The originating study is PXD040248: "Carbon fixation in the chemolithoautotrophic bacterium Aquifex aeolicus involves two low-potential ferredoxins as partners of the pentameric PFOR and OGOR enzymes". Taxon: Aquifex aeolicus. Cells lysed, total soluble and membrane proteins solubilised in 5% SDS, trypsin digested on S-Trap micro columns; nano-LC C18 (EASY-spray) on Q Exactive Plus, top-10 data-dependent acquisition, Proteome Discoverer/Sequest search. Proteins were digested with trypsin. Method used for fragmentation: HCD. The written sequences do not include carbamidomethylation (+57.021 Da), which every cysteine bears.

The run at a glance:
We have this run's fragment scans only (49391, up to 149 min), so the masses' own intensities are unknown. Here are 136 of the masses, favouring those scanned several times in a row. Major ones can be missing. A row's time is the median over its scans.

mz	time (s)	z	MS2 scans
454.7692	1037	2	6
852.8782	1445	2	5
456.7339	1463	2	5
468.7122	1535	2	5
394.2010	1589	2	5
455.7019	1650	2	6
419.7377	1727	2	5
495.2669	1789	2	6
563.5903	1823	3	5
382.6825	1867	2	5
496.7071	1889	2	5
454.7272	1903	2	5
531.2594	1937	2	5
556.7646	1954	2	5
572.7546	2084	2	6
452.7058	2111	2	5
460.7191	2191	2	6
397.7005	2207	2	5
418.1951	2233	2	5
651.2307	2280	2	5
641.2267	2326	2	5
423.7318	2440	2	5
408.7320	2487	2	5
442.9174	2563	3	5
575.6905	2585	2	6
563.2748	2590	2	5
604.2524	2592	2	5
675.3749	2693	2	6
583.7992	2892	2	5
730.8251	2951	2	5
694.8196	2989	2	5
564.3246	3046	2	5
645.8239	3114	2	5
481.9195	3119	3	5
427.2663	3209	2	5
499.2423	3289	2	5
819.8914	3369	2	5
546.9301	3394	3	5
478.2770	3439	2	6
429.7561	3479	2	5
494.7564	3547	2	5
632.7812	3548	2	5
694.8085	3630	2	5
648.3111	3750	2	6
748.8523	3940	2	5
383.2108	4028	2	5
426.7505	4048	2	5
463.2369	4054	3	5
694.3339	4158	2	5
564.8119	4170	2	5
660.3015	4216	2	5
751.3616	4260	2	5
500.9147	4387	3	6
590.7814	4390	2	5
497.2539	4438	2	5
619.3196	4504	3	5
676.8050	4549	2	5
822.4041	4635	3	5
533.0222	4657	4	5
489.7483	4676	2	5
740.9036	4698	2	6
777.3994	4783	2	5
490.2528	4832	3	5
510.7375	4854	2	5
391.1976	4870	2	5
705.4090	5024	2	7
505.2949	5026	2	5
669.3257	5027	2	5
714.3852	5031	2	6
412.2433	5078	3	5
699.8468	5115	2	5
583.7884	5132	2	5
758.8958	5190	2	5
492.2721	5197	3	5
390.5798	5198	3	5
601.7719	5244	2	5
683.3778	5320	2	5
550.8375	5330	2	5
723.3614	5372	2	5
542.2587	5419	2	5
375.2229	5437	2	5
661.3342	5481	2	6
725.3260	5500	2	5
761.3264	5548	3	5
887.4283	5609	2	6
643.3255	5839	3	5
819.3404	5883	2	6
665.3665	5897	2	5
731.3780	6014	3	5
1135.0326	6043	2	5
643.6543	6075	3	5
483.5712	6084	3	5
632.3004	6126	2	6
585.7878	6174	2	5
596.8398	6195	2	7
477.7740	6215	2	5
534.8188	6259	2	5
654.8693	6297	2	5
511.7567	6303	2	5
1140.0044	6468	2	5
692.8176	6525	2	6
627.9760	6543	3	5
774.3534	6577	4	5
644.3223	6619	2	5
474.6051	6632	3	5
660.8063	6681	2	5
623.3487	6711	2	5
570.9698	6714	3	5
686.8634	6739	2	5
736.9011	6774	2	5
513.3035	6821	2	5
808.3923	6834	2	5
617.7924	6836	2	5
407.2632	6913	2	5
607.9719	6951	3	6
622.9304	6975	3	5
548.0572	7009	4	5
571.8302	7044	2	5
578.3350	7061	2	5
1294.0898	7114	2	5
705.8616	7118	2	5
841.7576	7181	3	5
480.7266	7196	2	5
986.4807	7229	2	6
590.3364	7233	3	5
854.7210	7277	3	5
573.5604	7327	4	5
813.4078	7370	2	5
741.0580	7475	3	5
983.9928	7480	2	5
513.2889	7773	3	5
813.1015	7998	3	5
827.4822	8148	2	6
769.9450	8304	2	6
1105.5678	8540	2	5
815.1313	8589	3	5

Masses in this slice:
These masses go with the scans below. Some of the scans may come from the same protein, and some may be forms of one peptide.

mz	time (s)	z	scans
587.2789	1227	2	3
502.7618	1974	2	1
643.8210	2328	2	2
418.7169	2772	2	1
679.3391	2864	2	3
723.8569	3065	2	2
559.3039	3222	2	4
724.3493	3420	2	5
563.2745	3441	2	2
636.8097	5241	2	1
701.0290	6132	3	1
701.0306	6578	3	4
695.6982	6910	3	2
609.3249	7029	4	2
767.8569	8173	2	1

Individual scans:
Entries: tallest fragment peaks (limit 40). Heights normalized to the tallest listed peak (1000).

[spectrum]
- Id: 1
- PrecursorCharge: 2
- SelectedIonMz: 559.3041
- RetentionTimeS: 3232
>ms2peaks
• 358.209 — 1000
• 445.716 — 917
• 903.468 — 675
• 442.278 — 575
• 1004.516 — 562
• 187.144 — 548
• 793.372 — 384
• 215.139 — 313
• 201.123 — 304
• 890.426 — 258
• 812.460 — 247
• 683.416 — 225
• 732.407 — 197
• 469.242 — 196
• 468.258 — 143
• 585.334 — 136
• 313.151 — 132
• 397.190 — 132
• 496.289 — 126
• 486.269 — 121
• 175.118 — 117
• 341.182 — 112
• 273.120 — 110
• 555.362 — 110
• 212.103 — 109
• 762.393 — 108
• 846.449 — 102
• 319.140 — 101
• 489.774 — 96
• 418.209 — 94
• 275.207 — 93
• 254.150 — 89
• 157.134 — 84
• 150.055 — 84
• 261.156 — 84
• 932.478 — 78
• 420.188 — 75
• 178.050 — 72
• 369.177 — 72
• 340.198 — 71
Peptide: ITGNFVQPNK
Reliability: high
Source protein: 2-isopropylmalate synthase (leuA, O67862)
Peak annotations:
  358.21 y3
  903.47 y8
  1004.52 y9
  187.14 a2
  215.14 b2
  732.41 y6
  469.24 y4-NH3
  468.26 y4-H2O
  585.33 y5
  486.27 y4
  341.18 y3-NH3
  273.12 int. TGN
  212.10 int. PN
  846.45 y7
  319.14 int. GNF
  418.21 int. GNFV
  254.15 b3-H2O
  261.16 y2
  420.19 int. TGNF
  369.18 b4-NH3
  340.20 y3-H2O

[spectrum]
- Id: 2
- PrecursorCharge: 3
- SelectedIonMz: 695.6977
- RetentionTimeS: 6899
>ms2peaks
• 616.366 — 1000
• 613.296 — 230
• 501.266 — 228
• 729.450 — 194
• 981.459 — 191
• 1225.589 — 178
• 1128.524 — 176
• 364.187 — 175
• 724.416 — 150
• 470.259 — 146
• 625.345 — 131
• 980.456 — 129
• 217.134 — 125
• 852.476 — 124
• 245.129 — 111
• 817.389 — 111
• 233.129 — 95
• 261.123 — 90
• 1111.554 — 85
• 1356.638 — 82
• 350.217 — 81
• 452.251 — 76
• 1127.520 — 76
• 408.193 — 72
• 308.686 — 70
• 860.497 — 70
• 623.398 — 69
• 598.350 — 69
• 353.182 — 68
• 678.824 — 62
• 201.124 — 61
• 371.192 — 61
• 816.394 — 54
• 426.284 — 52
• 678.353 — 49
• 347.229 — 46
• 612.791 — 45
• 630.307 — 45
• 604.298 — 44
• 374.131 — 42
Peptide: VLHFQVQSGDNMIPTATVK
Reliability: high
Source protein: 2-isopropylmalate synthase (leuA, O67862)
Peak annotations:
  616.37 y6
  613.30 b11++
  729.45 y7
  1225.59 b11
  724.42 b6
  470.26 b8++
  625.35 b5
  852.48 b7
  1111.55 b10
  1356.64 b12
  350.22 b3
  308.69 y6++
  860.50 y8
  598.35 y6-H2O
  678.82 b12++
  201.12 y4-NH3++
  371.19 int. PTAT
  347.23 y3
  604.30 b11-H2O++
  374.13 int. SGDN

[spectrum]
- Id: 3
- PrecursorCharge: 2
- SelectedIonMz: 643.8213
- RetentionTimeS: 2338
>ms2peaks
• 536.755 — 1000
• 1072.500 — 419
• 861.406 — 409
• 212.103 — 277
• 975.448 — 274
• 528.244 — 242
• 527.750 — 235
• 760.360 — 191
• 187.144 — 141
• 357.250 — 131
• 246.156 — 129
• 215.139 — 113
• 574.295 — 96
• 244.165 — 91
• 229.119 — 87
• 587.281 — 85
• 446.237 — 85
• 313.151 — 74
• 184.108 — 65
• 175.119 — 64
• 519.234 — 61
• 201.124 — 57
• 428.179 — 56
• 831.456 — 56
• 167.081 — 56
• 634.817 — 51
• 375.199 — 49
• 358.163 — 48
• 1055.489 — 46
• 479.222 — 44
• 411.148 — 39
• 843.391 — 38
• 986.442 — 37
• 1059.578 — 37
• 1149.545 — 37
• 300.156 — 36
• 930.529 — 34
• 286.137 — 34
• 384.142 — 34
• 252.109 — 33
Peptide: LTPNTDAQAEAR
Reliability: high
Source protein: 2-isopropylmalate synthase (leuA, O67862)
Peak annotations:
  536.76 y10++
  1072.50 y10
  861.41 y8
  212.10 int. PN
  975.45 y9
  528.24 y10-NH3++
  527.75 y10-H2O++
  760.36 y7
  187.14 a2
  246.16 y2
  215.14 b2
  574.30 y5
  587.28 y11++
  446.24 y4
  313.15 int. TPN
  184.11 int. PN-CO
  175.12 y1
  428.18 int. PNTD
  634.82 p-H2O++
  375.20 y3
  479.22 y9-H2O++
  843.39 y8-H2O

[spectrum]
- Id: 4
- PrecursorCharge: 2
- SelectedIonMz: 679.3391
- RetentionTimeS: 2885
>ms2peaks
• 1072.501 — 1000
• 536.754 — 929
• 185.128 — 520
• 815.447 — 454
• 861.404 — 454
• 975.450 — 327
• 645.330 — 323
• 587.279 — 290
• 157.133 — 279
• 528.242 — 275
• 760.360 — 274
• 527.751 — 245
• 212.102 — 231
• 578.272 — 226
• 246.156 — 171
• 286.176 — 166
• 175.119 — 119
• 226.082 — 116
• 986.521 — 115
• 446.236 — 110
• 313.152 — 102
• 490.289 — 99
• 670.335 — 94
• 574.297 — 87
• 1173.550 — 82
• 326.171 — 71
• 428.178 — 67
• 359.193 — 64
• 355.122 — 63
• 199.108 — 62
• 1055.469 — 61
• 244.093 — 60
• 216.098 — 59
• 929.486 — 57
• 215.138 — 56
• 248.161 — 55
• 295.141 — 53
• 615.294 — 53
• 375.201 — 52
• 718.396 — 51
Compared with scan 3, the neutral mass is about 71.04 Da heavier. Recurring here: that scan's y4, y5, y7, y8, y9, y10, y10++ and y11++. Shifted by that mass: that scan's b2 to 286.18 (b3 here).
Peptide: ALTPNTDAQAEAR
Reliability: high
Source protein: 2-isopropylmalate synthase (leuA, O67862)
Peak annotations:
  1072.50 y10
  536.75 y10++
  185.13 b2
  861.40 y8
  975.45 y9
  645.33 y6
  587.28 y11++
  157.13 a2
  528.24 y10-NH3++
  760.36 y7
  527.75 y10-H2O++
  212.10 int. PN
  578.27 y11-H2O++
  246.16 y2
  286.18 b3
  175.12 y1
  446.24 y4
  313.15 int. TPN
  670.34 p-H2O++
  574.30 y5
  1173.55 y11
  428.18 int. PNTD
  199.11 int. TP
  1055.47 y10-NH3
  216.10 int. NT
  215.14 int. LT
  295.14 int. TPN-H2O
  375.20 y3
Likely co-fragmented peptide: ENEGNPEVIETK [z=2] - b2 244.09, y2 248.16, y4 490.29, y6 718.40, y7 815.45, y9 986.52

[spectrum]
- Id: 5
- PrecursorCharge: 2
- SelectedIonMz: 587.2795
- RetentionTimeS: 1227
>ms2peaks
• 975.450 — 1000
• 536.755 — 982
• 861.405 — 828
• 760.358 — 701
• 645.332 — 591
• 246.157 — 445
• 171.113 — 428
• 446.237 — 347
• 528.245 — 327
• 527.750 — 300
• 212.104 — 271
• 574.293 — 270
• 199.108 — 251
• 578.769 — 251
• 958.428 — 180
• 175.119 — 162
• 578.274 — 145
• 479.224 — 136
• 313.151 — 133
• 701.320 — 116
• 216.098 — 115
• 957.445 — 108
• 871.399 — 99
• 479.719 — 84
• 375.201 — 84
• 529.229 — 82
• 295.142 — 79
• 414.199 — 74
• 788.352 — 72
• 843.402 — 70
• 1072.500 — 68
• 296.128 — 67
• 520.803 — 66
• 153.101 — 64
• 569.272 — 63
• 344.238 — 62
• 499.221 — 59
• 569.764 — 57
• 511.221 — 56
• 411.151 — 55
Relative to scan 3, this peptide measures about 113.08 Da lighter. Shared peaks include scan 3's y3, y4, y5, y7, y8, y9, y10 and y10++.
Peptide: TPNTDAQAEAR
Reliability: high
Source protein: 2-isopropylmalate synthase (leuA, O67862)
Peak annotations:
  975.45 y9
  536.76 y10++
  861.41 y8
  760.36 y7
  645.33 y6
  246.16 y2
  171.11 a2
  446.24 y4
  528.25 y10-NH3++
  527.75 y10-H2O++
  212.10 int. PN
  574.29 y5
  199.11 b2
  578.77 p-NH3++
  958.43 y9-NH3
  175.12 y1
  578.27 p-H2O++
  479.22 y9-H2O++
  313.15 b3
  216.10 int. NT
  957.45 y9-H2O
  479.72 y9-NH3++
  375.20 y3
  529.23 b5
  295.14 b3-H2O
  414.20 b4
  843.40 y8-H2O
  1072.50 y10
  296.13 b3-NH3

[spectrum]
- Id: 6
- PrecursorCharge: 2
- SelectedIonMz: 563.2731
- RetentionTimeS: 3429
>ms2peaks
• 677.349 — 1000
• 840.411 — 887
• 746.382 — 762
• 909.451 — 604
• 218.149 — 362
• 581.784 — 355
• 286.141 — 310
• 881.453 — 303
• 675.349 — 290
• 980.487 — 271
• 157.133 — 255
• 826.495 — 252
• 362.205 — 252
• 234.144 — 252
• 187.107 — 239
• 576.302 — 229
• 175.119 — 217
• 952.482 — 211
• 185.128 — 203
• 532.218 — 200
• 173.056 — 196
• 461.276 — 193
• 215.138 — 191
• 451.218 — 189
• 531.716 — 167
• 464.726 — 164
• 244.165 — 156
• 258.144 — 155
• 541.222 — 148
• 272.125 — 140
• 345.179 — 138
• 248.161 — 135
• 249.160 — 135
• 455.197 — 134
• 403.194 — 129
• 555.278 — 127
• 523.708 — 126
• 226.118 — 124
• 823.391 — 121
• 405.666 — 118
Peptide: GDLYTDVNTK
Reliability: high
Source protein: 2-isopropylmalate synthase (leuA, O67862)
Peak annotations:
  677.35 y6
  840.41 y7
  286.14 b3
  362.21 y3
  576.30 y5
  173.06 b2
  461.28 y4
  258.14 a3
  345.18 y3-NH3
  248.16 y2
  823.39 y7-NH3

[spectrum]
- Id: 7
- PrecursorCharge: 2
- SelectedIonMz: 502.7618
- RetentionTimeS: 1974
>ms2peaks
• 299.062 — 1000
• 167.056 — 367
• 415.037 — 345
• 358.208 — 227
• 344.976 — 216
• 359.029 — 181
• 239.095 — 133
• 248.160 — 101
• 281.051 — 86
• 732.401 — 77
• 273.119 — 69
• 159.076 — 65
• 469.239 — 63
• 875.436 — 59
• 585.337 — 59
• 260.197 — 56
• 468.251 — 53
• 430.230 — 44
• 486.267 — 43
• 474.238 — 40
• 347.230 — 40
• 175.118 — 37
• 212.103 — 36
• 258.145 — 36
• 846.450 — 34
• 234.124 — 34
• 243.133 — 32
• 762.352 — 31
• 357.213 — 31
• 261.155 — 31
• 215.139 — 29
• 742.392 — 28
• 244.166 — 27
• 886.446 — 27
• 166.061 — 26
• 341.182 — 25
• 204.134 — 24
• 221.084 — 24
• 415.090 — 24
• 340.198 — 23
Compared with scan 1, this peptide measures about 113.08 Da lighter. Recurring here: scan 1's y2, y3, y4, y5, y6 and y7.
Peptide: TGNFVQPNK
Reliability: high
Source protein: 2-isopropylmalate synthase (leuA, O67862)
Peak annotations:
  358.21 y3
  732.40 y6
  273.12 b3
  159.08 b2
  469.24 y4-NH3
  585.34 y5
  486.27 y4
  846.45 y7
  261.16 y2
  886.45 y8-NH3
  341.18 y3-NH3
  340.20 y3-H2O

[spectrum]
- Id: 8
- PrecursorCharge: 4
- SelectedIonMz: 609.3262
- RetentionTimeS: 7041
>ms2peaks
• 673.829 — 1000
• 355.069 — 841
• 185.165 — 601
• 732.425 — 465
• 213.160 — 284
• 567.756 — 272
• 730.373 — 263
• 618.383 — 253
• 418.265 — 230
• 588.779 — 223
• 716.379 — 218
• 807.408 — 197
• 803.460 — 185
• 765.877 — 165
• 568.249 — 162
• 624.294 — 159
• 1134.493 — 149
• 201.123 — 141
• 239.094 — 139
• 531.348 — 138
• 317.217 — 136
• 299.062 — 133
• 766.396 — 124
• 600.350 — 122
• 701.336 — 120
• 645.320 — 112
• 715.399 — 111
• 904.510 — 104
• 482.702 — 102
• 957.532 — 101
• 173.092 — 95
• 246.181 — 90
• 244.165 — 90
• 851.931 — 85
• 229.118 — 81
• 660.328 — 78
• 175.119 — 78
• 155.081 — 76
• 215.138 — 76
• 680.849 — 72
Peptide: VILSVHCHDDLGLATANSLTAVK
Reliability: high
Source protein: 2-isopropylmalate synthase (leuA, O67862)
Peak annotations:
  673.83 b12++
  185.17 a2
  732.43 y7
  213.16 b2
  730.37 b13++
  618.38 y6
  418.27 y4
  588.78 b10++
  807.41 b15-H2O++
  803.46 y8
  201.12 y4-NH3++
  531.35 y5
  317.22 y3
  645.32 b11++
  715.40 y7-NH3
  904.51 y9
  957.53 y10-H2O
  173.09 int. AT
  246.18 y2
  851.93 b16++
  229.12 int. DL
  155.08 int. AT-H2O
  215.14 int. LT

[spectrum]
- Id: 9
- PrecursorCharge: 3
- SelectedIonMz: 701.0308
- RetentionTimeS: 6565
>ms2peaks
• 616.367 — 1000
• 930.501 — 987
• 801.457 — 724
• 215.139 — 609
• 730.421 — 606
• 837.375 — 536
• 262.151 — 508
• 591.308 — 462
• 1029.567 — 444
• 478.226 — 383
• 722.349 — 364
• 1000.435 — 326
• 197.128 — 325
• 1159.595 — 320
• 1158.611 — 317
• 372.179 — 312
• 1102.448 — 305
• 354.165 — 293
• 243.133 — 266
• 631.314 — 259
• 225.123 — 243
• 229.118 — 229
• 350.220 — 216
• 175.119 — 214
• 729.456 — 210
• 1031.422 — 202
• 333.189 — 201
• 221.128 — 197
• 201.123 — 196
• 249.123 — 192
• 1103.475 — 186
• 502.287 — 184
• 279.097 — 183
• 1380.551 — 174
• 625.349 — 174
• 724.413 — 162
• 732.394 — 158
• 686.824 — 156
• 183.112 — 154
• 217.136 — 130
Against scan 2, the neutral mass is about 16.00 Da heavier. The peaks in common include scan 2's b3, b5, b6, y6 and y7. Moved by the same mass, divided by the ion's charge: that scan's b12++ to 686.82.
Peptide: VLHFQVQSGDNM[Oxidation]IPTATVK
Reliability: fairly high
Source protein: 2-isopropylmalate synthase (leuA, O67862)
Peak annotations:
  616.37 y6
  350.22 b3
  729.46 y7
  201.12 y4-NH3++
  502.29 y5-NH3
  625.35 b5
  724.41 b6
  686.82 b12++

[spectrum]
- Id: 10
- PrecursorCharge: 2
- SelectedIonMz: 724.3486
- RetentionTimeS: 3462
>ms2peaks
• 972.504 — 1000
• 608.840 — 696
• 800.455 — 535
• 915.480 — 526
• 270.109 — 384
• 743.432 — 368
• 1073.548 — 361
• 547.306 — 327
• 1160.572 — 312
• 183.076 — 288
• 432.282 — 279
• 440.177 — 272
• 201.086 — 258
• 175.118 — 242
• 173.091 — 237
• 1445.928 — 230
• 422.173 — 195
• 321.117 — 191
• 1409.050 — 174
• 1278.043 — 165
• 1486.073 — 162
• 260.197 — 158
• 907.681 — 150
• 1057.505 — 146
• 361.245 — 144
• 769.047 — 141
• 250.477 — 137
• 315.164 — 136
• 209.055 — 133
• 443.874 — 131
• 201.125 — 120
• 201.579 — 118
Peptide: EASSTGN[Deamidated]GPVDATIK
Reliability: high
Source protein: 2-isopropylmalate synthase (leuA, O67862)
Peak annotations:
  972.50 y10
  800.46 y8
  915.48 y9
  270.11 b3-H2O
  743.43 y7
  1073.55 y11
  547.31 y5
  1160.57 y12
  183.08 b2-H2O
  432.28 y4
  201.09 b2
  173.09 a2
  260.20 y2
  361.25 y3

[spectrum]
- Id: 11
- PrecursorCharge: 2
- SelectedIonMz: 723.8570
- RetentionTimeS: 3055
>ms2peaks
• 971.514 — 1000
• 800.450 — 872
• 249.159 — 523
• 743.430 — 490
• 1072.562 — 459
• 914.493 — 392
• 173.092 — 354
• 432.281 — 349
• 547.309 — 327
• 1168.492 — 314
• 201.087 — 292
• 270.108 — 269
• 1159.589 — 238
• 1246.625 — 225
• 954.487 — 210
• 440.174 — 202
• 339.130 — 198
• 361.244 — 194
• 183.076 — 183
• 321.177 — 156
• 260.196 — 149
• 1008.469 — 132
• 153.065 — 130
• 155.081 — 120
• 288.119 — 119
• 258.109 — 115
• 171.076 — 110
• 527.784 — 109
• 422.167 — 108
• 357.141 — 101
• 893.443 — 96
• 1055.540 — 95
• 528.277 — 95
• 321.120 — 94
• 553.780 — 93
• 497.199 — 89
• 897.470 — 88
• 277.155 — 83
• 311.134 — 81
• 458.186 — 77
Relative to scan 10, this peptide measures about 0.98 Da lighter. Recurring here: scan 10's b2, y2, y3, y4, y5, y7 and y8. Moved by the same mass: that scan's y9 to 914.49, y10 to 971.51, y11 to 1072.56, y12 to 1159.59.
Peptide: EASSTGNGPVDATIK
Reliability: high
Source protein: 2-isopropylmalate synthase (leuA, O67862)
Peak annotations:
  971.51 y10
  800.45 y8
  743.43 y7
  1072.56 y11
  914.49 y9
  173.09 a2
  432.28 y4
  547.31 y5
  201.09 b2
  270.11 b3-H2O
  1159.59 y12
  1246.63 y13
  954.49 y10-NH3
  361.24 y3
  183.08 b2-H2O
  260.20 y2
  155.08 int. GP
  288.12 b3
  527.78 y11-H2O++
  357.14 b4-H2O
  1055.54 y11-NH3
  528.28 y11-NH3++
  897.47 y9-NH3
  458.19 b5-H2O

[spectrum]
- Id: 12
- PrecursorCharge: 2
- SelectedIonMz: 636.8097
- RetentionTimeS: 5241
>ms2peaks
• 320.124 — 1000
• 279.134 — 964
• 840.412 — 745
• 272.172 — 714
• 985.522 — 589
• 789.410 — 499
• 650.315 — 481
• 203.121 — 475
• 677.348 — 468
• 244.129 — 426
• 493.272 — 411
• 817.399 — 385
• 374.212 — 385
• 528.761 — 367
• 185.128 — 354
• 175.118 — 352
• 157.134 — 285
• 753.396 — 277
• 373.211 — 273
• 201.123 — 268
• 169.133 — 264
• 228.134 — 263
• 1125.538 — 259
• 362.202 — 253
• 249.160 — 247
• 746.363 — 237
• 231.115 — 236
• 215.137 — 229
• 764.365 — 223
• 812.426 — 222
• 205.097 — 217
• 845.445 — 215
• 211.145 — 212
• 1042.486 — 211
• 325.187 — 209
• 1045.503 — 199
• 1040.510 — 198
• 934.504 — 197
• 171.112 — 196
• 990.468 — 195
Against scan 6, the neutral mass is about 147.07 Da heavier. Recurring here: scan 6's y3, y6 and y7. Shifted by that mass: scan 6's b2 to 320.12 (b3 here).
Peptide: FGDLYTDVNTK
Reliability: high
Source protein: 2-isopropylmalate synthase (leuA, O67862)
Peak annotations:
  320.12 b3
  840.41 y7
  677.35 y6
  1125.54 y10
  362.20 y3
  205.10 b2

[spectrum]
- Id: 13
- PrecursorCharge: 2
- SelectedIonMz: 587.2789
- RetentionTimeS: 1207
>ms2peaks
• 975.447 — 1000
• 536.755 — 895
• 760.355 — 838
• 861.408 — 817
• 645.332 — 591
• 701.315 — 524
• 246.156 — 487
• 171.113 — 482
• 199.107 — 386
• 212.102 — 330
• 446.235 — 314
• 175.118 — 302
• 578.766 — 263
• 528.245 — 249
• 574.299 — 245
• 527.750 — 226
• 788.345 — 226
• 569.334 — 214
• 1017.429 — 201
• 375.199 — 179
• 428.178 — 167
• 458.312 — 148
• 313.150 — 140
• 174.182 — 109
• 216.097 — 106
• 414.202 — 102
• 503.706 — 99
Same precursor as scan 5 and at about the same time. Recurring here: that scan's y3, y4, y5, y6, y7, y8, y9 and y10++.
Peptide: TPNTDAQAEAR
Reliability: high
Source protein: 2-isopropylmalate synthase (leuA, O67862)
Peak annotations:
  975.45 y9
  536.76 y10++
  760.36 y7
  861.41 y8
  645.33 y6
  246.16 y2
  171.11 a2
  199.11 b2
  212.10 int. PN
  446.24 y4
  175.12 y1
  578.77 p-NH3++
  528.25 y10-NH3++
  574.30 y5
  527.75 y10-H2O++
  375.20 y3
  428.18 int. PNTD
  313.15 b3
  216.10 int. NT
  414.20 b4

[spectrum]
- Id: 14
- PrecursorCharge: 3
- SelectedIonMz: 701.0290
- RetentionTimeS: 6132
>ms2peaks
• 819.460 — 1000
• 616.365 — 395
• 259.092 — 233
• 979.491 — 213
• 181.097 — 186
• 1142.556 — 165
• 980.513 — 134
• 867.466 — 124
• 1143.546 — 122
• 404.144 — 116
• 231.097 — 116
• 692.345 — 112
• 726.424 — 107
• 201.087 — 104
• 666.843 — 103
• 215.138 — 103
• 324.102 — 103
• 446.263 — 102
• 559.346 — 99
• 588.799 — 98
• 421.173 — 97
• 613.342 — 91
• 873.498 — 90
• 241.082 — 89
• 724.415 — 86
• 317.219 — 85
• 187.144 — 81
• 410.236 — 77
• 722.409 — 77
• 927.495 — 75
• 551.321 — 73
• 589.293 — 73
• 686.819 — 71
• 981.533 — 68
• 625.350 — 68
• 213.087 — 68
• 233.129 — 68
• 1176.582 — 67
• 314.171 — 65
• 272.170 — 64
Same precursor as scan 9, but 7 min earlier. Recurring here: scan 9's b5, b6, b12++ and y6.
Peptide: VLHFQVQSGDNM[Oxidation]IPTATVK
Reliability: low
Source protein: 2-isopropylmalate synthase (leuA, O67862), if the peptide is right
Peak annotations:
  616.37 y6
  979.49 b9-NH3
  724.42 b6
  686.82 b12++
  625.35 b5

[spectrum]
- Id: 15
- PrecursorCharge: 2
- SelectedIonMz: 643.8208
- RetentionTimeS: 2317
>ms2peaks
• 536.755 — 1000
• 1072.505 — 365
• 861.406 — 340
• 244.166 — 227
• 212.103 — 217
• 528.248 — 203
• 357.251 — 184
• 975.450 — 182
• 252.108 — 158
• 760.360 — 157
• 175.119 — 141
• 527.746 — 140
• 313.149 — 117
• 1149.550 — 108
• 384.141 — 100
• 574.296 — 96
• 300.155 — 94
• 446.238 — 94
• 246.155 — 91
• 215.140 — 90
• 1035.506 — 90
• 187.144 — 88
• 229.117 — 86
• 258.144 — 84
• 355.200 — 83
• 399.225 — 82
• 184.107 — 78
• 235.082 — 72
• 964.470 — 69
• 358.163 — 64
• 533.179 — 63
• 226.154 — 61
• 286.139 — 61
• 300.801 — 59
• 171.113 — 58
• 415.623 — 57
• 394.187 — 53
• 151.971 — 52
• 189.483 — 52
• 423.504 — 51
Same precursor as scan 3 and at about the same time. Recurring here: that scan's y2, y4, y5, y7, y8, y9, y10 and y10++.
Peptide: LTPNTDAQAEAR
Reliability: high
Source protein: 2-isopropylmalate synthase (leuA, O67862)
Peak annotations:
  536.76 y10++
  1072.51 y10
  861.41 y8
  212.10 int. PN
  975.45 y9
  760.36 y7
  175.12 y1
  527.75 y10-H2O++
  313.15 int. TPN
  574.30 y5
  446.24 y4
  246.16 y2
  215.14 b2
  187.14 a2
  184.11 int. PN-CO

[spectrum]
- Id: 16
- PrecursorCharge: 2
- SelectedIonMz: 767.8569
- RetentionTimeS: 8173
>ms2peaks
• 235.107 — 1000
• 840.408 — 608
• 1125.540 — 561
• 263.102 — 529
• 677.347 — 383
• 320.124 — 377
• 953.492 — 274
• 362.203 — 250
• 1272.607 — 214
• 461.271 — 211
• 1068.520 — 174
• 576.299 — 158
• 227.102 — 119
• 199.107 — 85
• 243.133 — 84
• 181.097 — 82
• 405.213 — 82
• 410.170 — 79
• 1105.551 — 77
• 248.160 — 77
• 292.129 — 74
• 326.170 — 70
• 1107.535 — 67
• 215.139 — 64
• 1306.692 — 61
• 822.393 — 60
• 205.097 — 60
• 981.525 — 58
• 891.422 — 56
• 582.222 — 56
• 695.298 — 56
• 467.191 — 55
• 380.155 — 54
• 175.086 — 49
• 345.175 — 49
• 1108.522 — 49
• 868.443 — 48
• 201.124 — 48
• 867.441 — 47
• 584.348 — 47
Against scan 12, this peptide measures about 262.09 Da heavier. Recurring here: that scan's y3, y6, y7 and y10. Moved by the same mass: scan 12's b2 to 467.19 (b4 here), b3 to 582.22 (b5 here).
Peptide: DFFGDLYTDVNTK
Reliability: high
Source protein: 2-isopropylmalate synthase (leuA, O67862)
Peak annotations:
  235.11 a2
  840.41 y7
  1125.54 y10
  263.10 b2
  677.35 y6
  320.12 int. FGD
  953.49 y8
  362.20 y3
  1272.61 y11
  461.27 y4
  1068.52 y9
  576.30 y5
  410.17 b3
  248.16 y2
  1107.54 y10-H2O
  822.39 y7-H2O
  205.10 int. FG
  582.22 b5
  695.30 b6
  467.19 b4
  345.18 y3-NH3
  1108.52 y10-NH3

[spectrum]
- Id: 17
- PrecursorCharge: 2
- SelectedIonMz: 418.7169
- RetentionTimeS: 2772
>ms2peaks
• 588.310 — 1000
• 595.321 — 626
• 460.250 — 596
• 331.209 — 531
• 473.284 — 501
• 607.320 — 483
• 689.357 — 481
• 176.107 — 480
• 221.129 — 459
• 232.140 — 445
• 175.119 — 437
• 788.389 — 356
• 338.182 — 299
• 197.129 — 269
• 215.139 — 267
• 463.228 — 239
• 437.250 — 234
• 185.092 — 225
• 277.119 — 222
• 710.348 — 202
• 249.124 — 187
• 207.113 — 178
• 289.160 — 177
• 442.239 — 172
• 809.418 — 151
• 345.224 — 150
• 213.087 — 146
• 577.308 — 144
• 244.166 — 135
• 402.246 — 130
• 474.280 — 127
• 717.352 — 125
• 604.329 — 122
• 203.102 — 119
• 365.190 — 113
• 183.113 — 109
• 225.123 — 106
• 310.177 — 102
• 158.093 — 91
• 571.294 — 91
Peptide: FTDALNR
Reliability: high
Source protein: 2-isopropylmalate synthase (leuA, O67862)
Peak annotations:
  588.31 y5
  473.28 y4
  689.36 y6
  221.13 a2
  175.12 y1
  249.12 b2
  289.16 y2
  402.25 y3
  158.09 y1-NH3

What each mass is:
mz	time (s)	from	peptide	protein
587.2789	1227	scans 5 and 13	TPNTDAQAEAR	leuA
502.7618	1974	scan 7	TGNFVQPNK	leuA
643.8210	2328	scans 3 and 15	LTPNTDAQAEAR	leuA
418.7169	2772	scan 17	FTDALNR	leuA
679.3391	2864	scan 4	ALTPNTDAQAEAR	leuA
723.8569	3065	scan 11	EASSTGNGPVDATIK	leuA
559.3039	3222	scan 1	ITGNFVQPNK	leuA
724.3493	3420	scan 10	EASSTGN[Deamidated]GPVDATIK	leuA
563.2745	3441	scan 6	GDLYTDVNTK	leuA
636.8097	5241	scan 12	FGDLYTDVNTK	leuA
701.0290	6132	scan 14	VLHFQVQSGDNM[Oxidation]IPTATVK (uncertain)	leuA, if the peptide is right
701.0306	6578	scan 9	VLHFQVQSGDNM[Oxidation]IPTATVK	leuA
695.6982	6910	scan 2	VLHFQVQSGDNMIPTATVK	leuA
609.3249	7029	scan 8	VILSVHCHDDLGLATANSLTAVK	leuA
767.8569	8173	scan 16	DFFGDLYTDVNTK	leuA

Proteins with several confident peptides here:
- Scans 1, 2, 3, 4, 5, 6, 7, 8, 9, 10, 11, 12, 13, 15, 16 and 17: 12 peptides of 2-isopropylmalate synthase (leuA, O67862). These scans cover residues 197-219, 253-265, 277-286, 395-413, 422-436, 455-467 and 494-500 of its 520 residues. Scan 14 may belong here too.